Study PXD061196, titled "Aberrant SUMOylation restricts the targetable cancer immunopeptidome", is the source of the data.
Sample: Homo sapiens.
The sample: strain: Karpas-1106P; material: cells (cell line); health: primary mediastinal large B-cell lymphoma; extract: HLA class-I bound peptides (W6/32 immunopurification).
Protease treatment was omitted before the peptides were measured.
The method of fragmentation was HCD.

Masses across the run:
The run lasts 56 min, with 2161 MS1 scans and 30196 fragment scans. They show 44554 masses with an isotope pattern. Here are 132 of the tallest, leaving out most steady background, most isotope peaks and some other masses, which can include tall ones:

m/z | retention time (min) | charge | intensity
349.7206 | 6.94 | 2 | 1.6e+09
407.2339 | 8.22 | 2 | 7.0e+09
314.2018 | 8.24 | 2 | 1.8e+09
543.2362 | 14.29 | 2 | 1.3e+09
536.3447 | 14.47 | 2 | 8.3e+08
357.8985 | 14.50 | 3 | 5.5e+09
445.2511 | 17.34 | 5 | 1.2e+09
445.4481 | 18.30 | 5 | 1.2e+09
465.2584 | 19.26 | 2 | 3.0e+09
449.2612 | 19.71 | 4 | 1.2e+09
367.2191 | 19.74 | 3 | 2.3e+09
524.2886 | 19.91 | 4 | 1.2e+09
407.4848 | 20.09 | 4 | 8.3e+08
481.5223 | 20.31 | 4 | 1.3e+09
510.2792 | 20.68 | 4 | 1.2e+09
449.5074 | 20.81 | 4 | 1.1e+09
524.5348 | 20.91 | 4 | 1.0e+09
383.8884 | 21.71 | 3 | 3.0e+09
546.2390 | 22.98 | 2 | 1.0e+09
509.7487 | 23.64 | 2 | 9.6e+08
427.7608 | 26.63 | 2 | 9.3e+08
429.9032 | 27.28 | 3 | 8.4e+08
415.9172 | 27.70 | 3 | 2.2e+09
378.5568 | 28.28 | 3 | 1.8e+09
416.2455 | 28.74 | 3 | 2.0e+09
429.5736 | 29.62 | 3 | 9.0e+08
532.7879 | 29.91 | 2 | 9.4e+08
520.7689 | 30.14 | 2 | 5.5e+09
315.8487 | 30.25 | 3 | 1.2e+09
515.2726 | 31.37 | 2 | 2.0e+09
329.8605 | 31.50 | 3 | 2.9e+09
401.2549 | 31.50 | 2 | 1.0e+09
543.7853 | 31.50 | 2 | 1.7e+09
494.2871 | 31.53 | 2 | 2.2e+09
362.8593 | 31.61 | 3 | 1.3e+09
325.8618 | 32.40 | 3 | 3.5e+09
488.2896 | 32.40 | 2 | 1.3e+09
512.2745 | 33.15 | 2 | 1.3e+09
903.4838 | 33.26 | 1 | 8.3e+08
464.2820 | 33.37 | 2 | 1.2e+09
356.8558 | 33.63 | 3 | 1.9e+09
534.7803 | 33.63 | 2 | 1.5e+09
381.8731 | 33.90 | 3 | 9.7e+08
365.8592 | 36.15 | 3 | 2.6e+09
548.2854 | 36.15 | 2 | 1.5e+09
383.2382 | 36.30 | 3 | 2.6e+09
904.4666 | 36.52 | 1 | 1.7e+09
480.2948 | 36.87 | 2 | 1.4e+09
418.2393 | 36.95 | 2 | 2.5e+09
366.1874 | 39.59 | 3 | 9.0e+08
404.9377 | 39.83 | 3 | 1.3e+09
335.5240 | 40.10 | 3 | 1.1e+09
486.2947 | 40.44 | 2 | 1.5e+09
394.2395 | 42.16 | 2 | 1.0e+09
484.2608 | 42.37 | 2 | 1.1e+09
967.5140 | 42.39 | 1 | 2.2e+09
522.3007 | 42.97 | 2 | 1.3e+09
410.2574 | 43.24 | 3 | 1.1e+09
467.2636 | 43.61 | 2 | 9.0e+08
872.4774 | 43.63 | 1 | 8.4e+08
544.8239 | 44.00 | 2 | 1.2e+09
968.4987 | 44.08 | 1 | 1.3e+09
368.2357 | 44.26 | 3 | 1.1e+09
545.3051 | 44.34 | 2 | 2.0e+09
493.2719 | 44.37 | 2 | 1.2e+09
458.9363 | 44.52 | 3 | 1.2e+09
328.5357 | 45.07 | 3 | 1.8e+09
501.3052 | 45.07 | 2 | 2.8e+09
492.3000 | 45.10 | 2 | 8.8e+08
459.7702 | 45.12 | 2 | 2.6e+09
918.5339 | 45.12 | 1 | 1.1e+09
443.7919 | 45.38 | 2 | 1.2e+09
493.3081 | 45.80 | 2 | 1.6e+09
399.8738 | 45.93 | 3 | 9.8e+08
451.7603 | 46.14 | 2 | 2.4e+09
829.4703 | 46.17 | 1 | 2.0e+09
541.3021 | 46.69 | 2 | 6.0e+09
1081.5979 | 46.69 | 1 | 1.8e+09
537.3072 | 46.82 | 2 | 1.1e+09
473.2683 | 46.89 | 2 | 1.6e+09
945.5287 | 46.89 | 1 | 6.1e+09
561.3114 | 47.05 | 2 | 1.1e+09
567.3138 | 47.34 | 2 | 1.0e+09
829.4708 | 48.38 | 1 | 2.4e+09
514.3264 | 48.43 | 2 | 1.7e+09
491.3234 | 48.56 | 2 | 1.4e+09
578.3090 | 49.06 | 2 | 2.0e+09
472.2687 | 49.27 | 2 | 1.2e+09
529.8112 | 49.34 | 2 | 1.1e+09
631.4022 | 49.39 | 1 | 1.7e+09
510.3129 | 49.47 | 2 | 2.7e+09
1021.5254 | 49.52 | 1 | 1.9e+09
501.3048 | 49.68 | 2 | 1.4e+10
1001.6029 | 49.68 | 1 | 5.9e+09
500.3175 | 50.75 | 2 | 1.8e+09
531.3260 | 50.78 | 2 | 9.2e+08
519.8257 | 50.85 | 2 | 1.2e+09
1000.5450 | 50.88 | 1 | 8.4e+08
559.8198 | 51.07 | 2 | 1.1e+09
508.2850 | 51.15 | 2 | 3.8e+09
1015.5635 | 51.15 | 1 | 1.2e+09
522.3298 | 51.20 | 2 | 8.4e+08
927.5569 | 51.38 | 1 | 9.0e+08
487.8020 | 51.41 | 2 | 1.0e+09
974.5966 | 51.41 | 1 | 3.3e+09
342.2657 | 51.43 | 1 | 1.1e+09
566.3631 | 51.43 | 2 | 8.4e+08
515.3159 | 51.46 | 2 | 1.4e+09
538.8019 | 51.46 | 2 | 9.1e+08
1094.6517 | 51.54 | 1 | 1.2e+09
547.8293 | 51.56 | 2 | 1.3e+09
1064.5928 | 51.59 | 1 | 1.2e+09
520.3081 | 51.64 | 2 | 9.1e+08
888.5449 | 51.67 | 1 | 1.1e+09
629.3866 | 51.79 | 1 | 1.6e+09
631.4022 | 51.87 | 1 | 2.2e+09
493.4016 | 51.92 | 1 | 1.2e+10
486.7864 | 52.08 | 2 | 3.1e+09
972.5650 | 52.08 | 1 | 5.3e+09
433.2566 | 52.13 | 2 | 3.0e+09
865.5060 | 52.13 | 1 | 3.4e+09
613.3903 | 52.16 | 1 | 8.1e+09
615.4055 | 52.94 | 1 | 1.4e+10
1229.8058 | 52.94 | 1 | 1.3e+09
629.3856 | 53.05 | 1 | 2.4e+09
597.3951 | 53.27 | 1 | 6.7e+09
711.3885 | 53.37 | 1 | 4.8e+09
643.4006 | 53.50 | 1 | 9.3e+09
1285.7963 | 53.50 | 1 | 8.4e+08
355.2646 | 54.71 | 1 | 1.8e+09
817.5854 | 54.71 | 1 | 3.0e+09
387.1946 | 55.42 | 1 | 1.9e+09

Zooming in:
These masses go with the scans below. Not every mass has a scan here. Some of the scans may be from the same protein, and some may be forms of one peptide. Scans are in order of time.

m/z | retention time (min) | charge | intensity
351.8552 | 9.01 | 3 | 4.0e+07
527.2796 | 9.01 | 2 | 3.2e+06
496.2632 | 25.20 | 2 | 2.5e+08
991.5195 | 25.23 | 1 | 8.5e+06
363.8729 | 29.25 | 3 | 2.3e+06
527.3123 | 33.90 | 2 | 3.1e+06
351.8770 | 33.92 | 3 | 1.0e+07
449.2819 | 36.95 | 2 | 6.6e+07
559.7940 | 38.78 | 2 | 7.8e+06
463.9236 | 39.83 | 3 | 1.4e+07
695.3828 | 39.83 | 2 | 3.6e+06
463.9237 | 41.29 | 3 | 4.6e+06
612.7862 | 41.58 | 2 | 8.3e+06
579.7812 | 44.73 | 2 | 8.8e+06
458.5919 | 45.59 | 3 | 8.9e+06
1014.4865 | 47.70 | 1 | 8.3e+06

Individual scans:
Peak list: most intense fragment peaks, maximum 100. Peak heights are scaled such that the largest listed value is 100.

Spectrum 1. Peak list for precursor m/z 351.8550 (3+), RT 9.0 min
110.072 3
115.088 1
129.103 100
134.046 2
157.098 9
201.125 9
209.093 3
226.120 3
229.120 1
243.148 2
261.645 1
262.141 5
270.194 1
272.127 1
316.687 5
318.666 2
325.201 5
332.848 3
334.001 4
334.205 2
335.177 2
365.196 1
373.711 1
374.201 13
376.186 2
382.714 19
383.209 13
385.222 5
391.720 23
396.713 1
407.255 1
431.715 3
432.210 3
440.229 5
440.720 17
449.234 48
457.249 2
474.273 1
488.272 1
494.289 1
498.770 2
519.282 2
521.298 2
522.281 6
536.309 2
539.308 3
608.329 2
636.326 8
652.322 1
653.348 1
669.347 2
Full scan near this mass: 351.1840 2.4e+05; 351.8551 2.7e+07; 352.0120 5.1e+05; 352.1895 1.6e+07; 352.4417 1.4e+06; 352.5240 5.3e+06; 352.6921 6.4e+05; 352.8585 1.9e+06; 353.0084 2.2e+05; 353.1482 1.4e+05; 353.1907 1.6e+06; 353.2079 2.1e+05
Leading candidate: GVDIRHNKD
Match confidence: firm
Source protein: Large ribosomal subunit protein eL18 (RPL18, Q07020)
Assigned peaks: 134.046: y1; 262.141: y2; 376.186: y3; 669.347: y5; 335.177: y5++; 391.720: y6++; 449.234: y7++; 498.770: y8++; 332.848: y8+++; 157.098: b2; 272.127: b3; 396.713: b7++; 652.322: y5-NH3; 382.714: y6-H2O++; 383.209: y6-NH3++; 440.229: y7-H2O++; 440.720: y7-NH3++; 129.103: a2; 201.125: int(DI-CO); 229.120: int(DI); 243.148: int(NK); 270.194: int(IR); 385.222: int(DIR); 407.255: int(IRH); 521.298: int(IRHN); 522.281: int(DIRH); 536.309: int(RHNK); 110.072: immonium H

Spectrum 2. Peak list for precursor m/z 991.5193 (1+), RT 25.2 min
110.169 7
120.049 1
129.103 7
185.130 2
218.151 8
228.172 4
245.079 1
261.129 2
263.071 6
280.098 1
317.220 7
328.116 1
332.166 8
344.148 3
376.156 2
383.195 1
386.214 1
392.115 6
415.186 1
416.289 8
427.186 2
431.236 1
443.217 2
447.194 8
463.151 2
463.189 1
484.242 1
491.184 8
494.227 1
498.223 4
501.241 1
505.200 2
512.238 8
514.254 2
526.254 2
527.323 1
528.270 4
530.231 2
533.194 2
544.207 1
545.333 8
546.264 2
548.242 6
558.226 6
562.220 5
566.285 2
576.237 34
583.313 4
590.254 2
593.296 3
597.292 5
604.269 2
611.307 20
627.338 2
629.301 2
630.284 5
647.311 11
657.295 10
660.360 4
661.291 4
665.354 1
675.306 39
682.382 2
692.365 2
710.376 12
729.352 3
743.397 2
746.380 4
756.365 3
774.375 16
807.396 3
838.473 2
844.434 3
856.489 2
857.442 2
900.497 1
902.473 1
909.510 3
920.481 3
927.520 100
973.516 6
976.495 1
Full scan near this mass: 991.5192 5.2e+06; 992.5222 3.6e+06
Leading candidate: ALM(+15.99)DEVVKA
Match confidence: firm
Source protein: Phosphoglycerate kinase 1 (PGK1, P00558)
Assigned peaks: 218.151: y2; 317.220: y3; 416.289: y4; 545.333: y5; 660.360: y6; 807.396: y7; 920.481: y8; 185.130: b2; 332.166: b3; 447.194: b4; 576.237: b5; 675.306: b6; 774.375: b7; 902.473: b8; 527.323: y5-H2O; 743.397: y7-CH4SO; 383.195: b4-CH4SO; 512.238: b5-CH4SO; 558.226: b5-H2O; 611.307: b6-CH4SO; 657.295: b6-H2O; 710.376: b7-CH4SO; 756.365: b7-H2O; 838.473: b8-CH4SO; 548.242: a5; 647.311: a6; 746.380: a7; 927.520: prec-CH4SO; 973.516: prec-H2O; 344.148: int(DEV); 376.156: int(LM(+15.99)D); 392.115: int(M(+15.99)DE); 443.217: int(DEVV); 491.184: int(M(+15.99)DEV); 505.200: int(LM(+15.99)DE)

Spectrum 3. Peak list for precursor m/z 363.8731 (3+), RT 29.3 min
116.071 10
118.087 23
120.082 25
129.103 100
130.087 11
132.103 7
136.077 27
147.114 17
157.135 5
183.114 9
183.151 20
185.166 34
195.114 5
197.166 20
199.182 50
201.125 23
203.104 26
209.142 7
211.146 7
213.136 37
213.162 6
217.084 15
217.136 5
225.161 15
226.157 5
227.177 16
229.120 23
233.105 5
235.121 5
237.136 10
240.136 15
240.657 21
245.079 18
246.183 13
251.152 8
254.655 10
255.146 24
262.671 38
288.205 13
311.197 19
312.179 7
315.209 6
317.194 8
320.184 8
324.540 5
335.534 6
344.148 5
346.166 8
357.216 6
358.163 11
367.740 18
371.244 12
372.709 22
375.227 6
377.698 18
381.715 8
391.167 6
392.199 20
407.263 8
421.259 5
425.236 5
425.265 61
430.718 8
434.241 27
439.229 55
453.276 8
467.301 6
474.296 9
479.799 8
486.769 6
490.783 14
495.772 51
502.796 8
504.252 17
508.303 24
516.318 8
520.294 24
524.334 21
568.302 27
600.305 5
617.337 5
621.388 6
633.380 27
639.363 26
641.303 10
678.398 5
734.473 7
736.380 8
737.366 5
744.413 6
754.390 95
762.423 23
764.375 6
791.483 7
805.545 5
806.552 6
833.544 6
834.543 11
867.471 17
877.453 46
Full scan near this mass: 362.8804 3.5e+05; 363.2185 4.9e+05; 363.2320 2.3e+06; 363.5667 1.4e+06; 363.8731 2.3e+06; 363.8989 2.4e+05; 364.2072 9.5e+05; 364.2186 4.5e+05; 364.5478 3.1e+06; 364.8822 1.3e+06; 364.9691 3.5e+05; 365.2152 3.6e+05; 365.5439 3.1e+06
Leading candidate: VLDELKNMK
Match confidence: firm
Source protein: Cytoplasmic FMR1-interacting protein 1 (CYFIP1, Q7L576) (or a close relative)
Assigned peaks: 147.114: y1; 392.199: y3; 520.294: y4; 633.380: y5; 317.194: y5++; 762.423: y6; 381.715: y6++; 877.453: y7; 439.229: y7++; 495.772: y8++; 213.162: b2; 129.103: y1-H2O; 130.087: y1-NH3; 744.413: y6-H2O; 372.709: y6-H2O++; 430.718: y7-NH3++; 486.769: y8-H2O++; 185.166: a2; 358.163: int(LDE)

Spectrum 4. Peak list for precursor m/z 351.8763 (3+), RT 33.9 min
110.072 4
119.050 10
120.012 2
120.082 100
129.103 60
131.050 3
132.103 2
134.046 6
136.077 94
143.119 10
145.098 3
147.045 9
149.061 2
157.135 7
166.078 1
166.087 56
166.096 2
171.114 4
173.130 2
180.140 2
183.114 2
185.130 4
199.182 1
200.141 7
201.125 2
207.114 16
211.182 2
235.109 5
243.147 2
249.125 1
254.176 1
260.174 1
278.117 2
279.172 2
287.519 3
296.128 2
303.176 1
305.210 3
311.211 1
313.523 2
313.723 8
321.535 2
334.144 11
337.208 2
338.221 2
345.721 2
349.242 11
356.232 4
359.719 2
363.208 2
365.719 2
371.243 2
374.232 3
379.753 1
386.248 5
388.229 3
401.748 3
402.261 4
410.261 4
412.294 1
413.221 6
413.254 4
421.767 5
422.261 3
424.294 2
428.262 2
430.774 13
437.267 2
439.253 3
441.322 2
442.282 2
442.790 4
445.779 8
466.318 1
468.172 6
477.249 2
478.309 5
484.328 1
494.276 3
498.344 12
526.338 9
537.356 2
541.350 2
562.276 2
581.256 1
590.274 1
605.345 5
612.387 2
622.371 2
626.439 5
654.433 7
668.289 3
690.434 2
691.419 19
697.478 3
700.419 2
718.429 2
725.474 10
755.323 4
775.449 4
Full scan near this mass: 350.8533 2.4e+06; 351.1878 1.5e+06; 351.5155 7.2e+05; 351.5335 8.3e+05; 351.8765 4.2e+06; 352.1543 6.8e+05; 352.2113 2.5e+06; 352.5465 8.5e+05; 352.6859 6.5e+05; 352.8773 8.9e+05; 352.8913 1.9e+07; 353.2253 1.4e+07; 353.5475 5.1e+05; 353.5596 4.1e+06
Leading candidate: YAKGGKIGLF
Match confidence: firm
Source protein: ATP synthase F(1) complex subunit beta, mitochondrial (ATP5F1B, P06576)
Assigned peaks: 166.087: y1; 279.172: y2; 691.419: y7; 410.261: y8++; 445.779: y9++; 235.109: b2; 363.208: b3; 477.249: b5; 605.345: b6; 303.176: b6++; 718.429: b7; 359.719: b7++; 775.449: b8; 388.229: b8++; 401.748: y8-NH3++; 437.267: y9-NH3++; 700.419: b7-H2O; 207.114: a2; 690.434: a7; 143.119: int(IG-CO); 171.114: int(IG); 200.141: int(AK); 243.147: int(KGG); 356.232: int(GGKI); 371.243: int(KGGK); 412.294: int(KIGL); 120.082: immonium F; 136.077: immonium Y

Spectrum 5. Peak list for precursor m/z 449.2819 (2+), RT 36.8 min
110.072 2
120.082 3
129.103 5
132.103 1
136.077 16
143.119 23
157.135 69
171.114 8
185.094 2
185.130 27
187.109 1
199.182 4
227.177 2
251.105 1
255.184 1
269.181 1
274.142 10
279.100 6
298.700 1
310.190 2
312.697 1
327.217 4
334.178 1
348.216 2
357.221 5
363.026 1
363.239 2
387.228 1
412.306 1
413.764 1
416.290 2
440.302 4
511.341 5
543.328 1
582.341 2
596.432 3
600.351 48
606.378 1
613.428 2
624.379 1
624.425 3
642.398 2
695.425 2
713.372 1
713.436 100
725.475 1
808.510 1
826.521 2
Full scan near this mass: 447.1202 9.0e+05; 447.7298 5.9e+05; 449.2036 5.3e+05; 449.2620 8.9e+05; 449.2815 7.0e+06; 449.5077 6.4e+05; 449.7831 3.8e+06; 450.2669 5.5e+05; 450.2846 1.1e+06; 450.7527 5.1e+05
Leading candidate: ALLGRIPSA
Match confidence: firm
Source protein: ATP synthase F(1) complex subunit beta, mitochondrial (ATP5F1B, P06576)
Assigned peaks: 274.142: y3; 387.228: y4; 543.328: y5; 600.351: y6; 713.436: y7; 357.221: y7++; 826.521: y8; 413.764: y8++; 185.130: b2; 511.341: b5; 624.425: b6; 808.510: b8; 582.341: y6-H2O; 695.425: y7-H2O; 348.216: y7-H2O++; 157.135: a2; 596.432: a6; 143.119: int(LG-CO); 171.114: int(LG); 185.094: int(PS); 199.182: int(LL-CO); 227.177: int(LL); 327.217: int(LGR); 440.302: int(LLGR)

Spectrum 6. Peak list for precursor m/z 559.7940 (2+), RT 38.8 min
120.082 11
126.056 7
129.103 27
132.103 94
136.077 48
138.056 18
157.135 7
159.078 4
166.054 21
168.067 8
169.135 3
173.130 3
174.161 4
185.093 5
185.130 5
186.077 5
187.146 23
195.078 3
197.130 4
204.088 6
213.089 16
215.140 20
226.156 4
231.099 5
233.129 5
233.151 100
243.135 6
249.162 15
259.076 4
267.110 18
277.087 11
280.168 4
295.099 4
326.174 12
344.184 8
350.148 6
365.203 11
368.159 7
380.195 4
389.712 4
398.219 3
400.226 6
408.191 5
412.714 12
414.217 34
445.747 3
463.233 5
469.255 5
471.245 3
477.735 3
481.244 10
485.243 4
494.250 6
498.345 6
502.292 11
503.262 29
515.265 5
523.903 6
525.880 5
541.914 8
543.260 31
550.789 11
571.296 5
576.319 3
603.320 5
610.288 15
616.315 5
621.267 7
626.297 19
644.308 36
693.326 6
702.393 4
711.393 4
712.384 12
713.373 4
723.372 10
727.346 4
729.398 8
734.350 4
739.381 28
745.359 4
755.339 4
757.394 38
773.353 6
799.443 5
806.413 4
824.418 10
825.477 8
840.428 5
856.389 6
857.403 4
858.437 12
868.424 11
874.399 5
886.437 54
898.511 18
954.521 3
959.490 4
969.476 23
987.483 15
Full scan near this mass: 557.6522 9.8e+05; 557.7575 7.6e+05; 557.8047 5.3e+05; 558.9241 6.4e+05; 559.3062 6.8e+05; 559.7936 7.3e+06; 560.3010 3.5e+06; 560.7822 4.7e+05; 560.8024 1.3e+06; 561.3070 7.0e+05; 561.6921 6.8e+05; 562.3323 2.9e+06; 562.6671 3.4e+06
Leading candidate: YLHETLETI
Match confidence: firm
Source protein: 5'-AMP-activated protein kinase subunit gamma-1 (PRKAG1, P54619)
Assigned peaks: 132.103: y1; 233.151: y2; 414.217: b3; 543.260: b4; 644.308: b5; 757.394: b6; 886.437: b7; 987.483: b8; 494.250: b8++; 215.140: y2-H2O; 344.184: y3-H2O; 824.418: y7-H2O; 412.714: y7-H2O++; 469.255: y8-H2O++; 626.297: b5-H2O; 739.381: b6-H2O; 868.424: b7-H2O; 969.476: b8-H2O; 485.243: b8-H2O++; 249.162: a2; 515.265: a4; 616.315: a5; 729.398: a6; 858.437: a7; 959.490: a8; 550.789: prec-H2O++; 213.089: int(ET-H2O); 231.099: int(ET); 243.135: int(LE); 267.110: int(HE); 350.148: int(HET-H2O); 368.159: int(HET); 380.195: int(LHE); 481.244: int(LHET); 136.077: immonium Y

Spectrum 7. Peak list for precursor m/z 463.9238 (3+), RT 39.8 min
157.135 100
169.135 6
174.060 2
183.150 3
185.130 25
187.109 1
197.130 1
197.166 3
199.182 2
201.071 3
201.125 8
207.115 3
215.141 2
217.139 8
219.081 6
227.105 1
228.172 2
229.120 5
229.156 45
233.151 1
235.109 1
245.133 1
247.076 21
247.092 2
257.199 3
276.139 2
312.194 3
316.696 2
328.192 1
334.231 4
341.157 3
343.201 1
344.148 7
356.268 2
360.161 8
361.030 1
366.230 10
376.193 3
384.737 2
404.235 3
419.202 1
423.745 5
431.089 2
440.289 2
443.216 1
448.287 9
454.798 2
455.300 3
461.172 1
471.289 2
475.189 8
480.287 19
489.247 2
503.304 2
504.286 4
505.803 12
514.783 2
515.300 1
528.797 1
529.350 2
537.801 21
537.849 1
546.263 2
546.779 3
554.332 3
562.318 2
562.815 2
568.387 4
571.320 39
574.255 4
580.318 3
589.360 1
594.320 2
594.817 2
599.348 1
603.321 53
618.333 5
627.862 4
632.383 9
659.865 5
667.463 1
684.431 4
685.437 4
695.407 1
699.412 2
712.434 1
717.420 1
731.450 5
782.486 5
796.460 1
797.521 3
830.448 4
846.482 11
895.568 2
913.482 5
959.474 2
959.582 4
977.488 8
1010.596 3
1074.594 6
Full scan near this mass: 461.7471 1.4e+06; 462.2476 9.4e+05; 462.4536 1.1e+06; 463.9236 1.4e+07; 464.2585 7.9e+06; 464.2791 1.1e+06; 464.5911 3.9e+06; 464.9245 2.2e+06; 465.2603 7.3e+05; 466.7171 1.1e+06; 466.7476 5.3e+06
Leading candidate: ALMDLDVKKM(+15.99)PL
Match confidence: firm
Source protein: Protein mono-ADP-ribosyltransferase PARP3 (PARP3, Q9Y6F1)
Assigned peaks: 229.156: y2; 376.193: y3; 504.286: y4; 632.383: y5; 316.696: y5++; 731.450: y6; 366.230: y6++; 846.482: y7; 423.745: y7++; 480.287: y8++; 1074.594: y9; 537.801: y9++; 603.321: y10++; 659.865: y11++; 185.130: b2; 312.194: y3-CH4SO; 440.289: y4-CH4SO; 568.387: y5-CH4SO; 334.231: y6-CH4SO++; 782.486: y7-CH4SO; 895.568: y8-CH4SO; 448.287: y8-CH4SO++; 1010.596: y9-CH4SO; 505.803: y9-CH4SO++; 528.797: y9-H2O++; 571.320: y10-CH4SO++; 594.320: y10-H2O++; 627.862: y11-CH4SO++; 157.135: a2; 201.125: int(DL-CO); 217.139: int(LM-CO); 219.081: int(MD-CO); 228.172: int(VK); 229.120: int(DL); 245.133: int(LM); 247.076: int(MD); 257.199: int(KK); 276.139: int(KM(+15.99)); 343.201: int(DVK); 344.148: int(DLD); 356.268: int(VKK); 360.161: int(LMD); 404.235: int(KKM(+15.99)); 443.216: int(DLDV); 475.189: int(MDLD); 503.304: int(VKKM(+15.99)); 594.817: y10-H2O++ isotope

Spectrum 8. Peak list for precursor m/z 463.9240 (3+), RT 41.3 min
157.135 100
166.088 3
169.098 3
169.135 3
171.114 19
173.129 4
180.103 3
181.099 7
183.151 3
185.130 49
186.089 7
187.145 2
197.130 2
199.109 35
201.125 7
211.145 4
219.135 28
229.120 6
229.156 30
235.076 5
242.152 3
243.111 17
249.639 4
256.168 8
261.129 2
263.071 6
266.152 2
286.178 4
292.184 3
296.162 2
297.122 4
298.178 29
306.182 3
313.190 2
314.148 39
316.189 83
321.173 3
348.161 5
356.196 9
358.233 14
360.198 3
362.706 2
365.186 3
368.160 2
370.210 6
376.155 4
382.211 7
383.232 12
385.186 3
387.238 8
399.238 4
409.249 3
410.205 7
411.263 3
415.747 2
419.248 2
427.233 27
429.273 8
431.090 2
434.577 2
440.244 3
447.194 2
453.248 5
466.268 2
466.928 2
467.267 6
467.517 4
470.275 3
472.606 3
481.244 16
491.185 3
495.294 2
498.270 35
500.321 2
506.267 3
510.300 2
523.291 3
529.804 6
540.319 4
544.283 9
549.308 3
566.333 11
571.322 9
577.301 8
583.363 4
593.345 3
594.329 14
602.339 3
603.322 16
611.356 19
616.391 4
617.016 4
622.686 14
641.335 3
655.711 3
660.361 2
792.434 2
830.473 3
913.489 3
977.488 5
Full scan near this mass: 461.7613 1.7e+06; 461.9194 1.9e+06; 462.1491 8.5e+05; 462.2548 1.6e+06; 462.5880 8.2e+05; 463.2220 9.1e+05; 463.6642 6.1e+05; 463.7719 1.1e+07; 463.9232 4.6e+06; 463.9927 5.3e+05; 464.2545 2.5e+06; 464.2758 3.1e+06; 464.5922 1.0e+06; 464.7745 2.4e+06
Same precursor as scan 7. A modification may sit on another residue here, which would move the fragments between the two sites. Shared peaks include that scan's b2, y2 and y10++.
Leading candidate: ALM(+15.99)DLDVKKMPL
Match confidence: firm
Source protein: Protein mono-ADP-ribosyltransferase PARP3 (PARP3, Q9Y6F1)
Assigned peaks: 229.156: y2; 360.198: y3; 616.391: y5; 358.233: y6++; 415.747: y7++; 529.804: y9++; 603.322: y10++; 440.244: y11+++; 185.130: b2; 447.194: b4; 211.145: y2-H2O; 571.322: y10-CH4SO++; 157.135: a2; 376.155: int(LM(+15.99)D); 491.185: int(M(+15.99)DLD)

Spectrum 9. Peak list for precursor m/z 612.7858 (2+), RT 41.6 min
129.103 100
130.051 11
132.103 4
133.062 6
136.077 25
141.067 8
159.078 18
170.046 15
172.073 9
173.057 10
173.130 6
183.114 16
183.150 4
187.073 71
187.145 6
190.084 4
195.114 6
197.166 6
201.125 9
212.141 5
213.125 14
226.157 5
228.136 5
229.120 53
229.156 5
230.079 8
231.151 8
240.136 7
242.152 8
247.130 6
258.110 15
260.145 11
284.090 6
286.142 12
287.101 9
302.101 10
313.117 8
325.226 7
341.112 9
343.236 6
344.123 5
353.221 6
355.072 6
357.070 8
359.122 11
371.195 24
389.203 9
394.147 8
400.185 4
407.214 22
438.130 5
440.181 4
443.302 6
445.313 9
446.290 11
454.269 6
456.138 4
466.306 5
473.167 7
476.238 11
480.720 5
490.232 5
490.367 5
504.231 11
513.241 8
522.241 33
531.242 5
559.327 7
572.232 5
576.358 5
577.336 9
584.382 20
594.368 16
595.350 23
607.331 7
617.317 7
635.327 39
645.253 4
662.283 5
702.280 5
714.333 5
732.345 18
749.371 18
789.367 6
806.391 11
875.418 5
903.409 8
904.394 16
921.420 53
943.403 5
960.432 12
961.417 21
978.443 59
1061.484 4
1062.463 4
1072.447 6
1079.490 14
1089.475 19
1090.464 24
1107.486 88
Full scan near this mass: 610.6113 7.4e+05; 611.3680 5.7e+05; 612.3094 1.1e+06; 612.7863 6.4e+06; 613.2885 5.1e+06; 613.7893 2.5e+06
Leading candidate: KMFDLNGDGEV
Match confidence: firm
Source protein: Calcium uptake protein 1, mitochondrial (MICU1, Q9BPX6)
Assigned peaks: 247.130: y2; 260.145: b2; 407.214: b3; 522.241: b4; 635.327: b5; 749.371: b6; 806.391: b7; 921.420: b8; 978.443: b9; 1107.486: b10; 229.120: y2-H2O; 286.142: y3-H2O; 572.232: y6-H2O; 389.203: b3-H2O; 504.231: b4-H2O; 617.317: b5-H2O; 732.345: b6-NH3; 789.367: b7-NH3; 903.409: b8-H2O; 904.394: b8-NH3; 960.432: b9-H2O; 961.417: b9-NH3; 480.720: b9-H2O++; 1089.475: b10-H2O; 1090.464: b10-NH3; 607.331: a5; 1079.490: a10; 159.078: int(GE-CO); 172.073: int(NG); 173.057: int(GD); 187.073: int(GE); 228.136: int(LN); 230.079: int(GDG); 284.090: int(DGE-H2O); 287.101: int(NGD); 302.101: int(DGE); 344.123: int(NGDG); 359.122: int(GDGE); 394.147: int(MFD); 400.185: int(DLNG); 490.232: int(FDLN)

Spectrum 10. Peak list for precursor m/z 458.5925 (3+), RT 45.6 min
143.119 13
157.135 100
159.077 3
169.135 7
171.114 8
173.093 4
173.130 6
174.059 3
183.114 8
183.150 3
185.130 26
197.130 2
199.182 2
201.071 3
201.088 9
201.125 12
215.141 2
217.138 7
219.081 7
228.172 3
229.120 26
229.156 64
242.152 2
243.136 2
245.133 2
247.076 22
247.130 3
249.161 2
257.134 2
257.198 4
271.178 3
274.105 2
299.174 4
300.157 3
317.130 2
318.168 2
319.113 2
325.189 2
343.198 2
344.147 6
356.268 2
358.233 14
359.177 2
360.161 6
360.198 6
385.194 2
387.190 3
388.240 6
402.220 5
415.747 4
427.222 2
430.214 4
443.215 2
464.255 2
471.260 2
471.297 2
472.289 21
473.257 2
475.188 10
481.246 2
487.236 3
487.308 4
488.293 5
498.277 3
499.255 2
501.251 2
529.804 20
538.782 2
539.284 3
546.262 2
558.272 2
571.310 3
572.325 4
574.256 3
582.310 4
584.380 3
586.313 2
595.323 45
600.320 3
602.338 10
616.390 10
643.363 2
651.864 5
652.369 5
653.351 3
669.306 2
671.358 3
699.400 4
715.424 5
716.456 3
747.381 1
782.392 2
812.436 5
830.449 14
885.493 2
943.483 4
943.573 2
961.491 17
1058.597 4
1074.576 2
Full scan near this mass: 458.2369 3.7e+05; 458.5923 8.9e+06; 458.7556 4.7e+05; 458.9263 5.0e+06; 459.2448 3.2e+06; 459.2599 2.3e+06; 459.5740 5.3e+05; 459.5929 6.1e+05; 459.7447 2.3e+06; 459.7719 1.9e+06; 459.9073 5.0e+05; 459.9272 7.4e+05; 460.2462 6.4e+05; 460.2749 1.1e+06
Against scan 7, the neutral mass is about 15.99 Da lighter. The peaks in common include that scan's b2 and y2. Shifted by that mass, divided by the ion's charge: scan 7's y3 to 360.198, y4 to 488.293, y5 to 616.390, y6++ to 358.233, y7++ to 415.747.
Leading candidate: ALMDLDVKKMPL
Match confidence: firm
Source protein: Protein mono-ADP-ribosyltransferase PARP3 (PARP3, Q9Y6F1)
Assigned peaks: 229.156: y2; 360.198: y3; 488.293: y4; 616.390: y5; 358.233: y6++; 415.747: y7++; 943.573: y8; 472.289: y8++; 1058.597: y9; 529.804: y9++; 595.323: y10++; 651.864: y11++; 185.130: b2; 586.313: y10-H2O++; 157.135: a2; 201.125: int(DL-CO); 217.138: int(LM-CO); 219.081: int(MD-CO); 228.172: int(VK); 229.120: int(DL); 245.133: int(LM); 247.076: int(MD); 257.198: int(KK); 343.198: int(DVK); 344.147: int(DLD); 356.268: int(VKK); 360.161: int(LMD); 388.240: int(KKM); 443.215: int(DLDV); 471.297: int(DVKK); 475.188: int(MDLD); 487.308: int(VKKM); 652.369: y11++ isotope

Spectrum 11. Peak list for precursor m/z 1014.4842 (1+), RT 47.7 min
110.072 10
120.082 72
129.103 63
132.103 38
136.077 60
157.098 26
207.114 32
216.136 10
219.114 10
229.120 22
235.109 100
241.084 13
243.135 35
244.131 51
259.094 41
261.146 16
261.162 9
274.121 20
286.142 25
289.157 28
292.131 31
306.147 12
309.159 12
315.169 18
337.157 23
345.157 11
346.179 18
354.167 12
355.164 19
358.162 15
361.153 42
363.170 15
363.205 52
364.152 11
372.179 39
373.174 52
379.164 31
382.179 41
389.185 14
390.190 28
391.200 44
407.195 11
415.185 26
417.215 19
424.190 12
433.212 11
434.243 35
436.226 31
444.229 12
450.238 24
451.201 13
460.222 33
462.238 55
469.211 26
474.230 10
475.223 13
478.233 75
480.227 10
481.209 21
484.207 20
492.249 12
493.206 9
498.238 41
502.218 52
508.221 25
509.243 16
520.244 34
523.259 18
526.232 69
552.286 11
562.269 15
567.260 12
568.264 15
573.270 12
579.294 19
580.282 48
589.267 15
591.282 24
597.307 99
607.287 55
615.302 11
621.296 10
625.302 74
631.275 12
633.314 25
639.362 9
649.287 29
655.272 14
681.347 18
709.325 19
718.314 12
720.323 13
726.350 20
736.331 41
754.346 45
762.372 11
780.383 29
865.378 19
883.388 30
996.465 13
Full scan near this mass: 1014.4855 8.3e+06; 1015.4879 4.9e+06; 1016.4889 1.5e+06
Leading candidate: YAFSGVEEL
Match confidence: firm
Source protein: Prenylcysteine oxidase 1-like (PCYOX1L, Q8NBM8)
Assigned peaks: 132.103: y1; 261.146: y2; 390.190: y3; 633.314: y6; 780.383: y7; 235.109: b2; 382.179: b3; 469.211: b4; 526.232: b5; 625.302: b6; 754.346: b7; 883.388: b8; 243.135: y2-H2O; 372.179: y3-H2O; 615.302: y6-H2O; 762.372: y7-H2O; 451.201: b4-H2O; 508.221: b5-H2O; 607.287: b6-H2O; 736.331: b7-H2O; 865.378: b8-H2O; 207.114: a2; 498.238: a5; 597.307: a6; 726.350: a7; 996.465: prec-H2O; 244.131: int(SGV); 274.121: int(FSG-H2O); 286.142: int(GVE); 292.131: int(FSG); 306.147: int(AFS); 358.162: int(VEE); 363.170: int(AFSG); 373.174: int(SGVE); 391.200: int(FSGV); 415.185: int(GVEE); 120.082: immonium F; 136.077: immonium Y

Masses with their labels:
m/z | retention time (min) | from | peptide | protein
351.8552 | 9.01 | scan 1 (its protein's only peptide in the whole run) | GVDIRHNKD | RPL18 (rests on one peptide)
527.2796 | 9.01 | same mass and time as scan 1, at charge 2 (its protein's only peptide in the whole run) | GVDIRHNKD | RPL18 (rests on one peptide)
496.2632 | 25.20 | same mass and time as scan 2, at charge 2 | ALM(+15.99)DEVVKA | PGK1
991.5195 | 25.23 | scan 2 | ALM(+15.99)DEVVKA | PGK1
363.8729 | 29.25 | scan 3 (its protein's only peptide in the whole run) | VLDELKNMK | CYFIP1 (or a close relative) (rests on one peptide)
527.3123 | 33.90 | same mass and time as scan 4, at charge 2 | YAKGGKIGLF | ATP5F1B
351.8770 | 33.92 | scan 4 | YAKGGKIGLF | ATP5F1B
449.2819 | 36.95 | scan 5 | ALLGRIPSA | ATP5F1B
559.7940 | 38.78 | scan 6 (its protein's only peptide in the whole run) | YLHETLETI | PRKAG1 (rests on one peptide)
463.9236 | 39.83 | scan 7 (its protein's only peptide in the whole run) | ALMDLDVKKM(+15.99)PL | PARP3 (rests on one peptide)
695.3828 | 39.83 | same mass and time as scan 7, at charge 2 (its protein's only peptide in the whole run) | ALMDLDVKKM(+15.99)PL | PARP3 (rests on one peptide)
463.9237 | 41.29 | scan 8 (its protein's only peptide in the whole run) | ALM(+15.99)DLDVKKMPL | PARP3 (rests on one peptide)
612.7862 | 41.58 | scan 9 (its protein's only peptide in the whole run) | KMFDLNGDGEV | MICU1 (rests on one peptide)
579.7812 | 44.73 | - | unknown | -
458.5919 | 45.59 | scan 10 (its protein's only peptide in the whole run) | ALMDLDVKKMPL | PARP3 (rests on one peptide)
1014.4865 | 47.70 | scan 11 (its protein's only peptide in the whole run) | YAFSGVEEL | PCYOX1L (rests on one peptide)

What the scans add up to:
- Scans 4 and 5: 2 peptides of ATP synthase F(1) complex subunit beta, mitochondrial (ATP5F1B, P06576). These scans cover residues 196-205 and 320-328 of its 529 residues.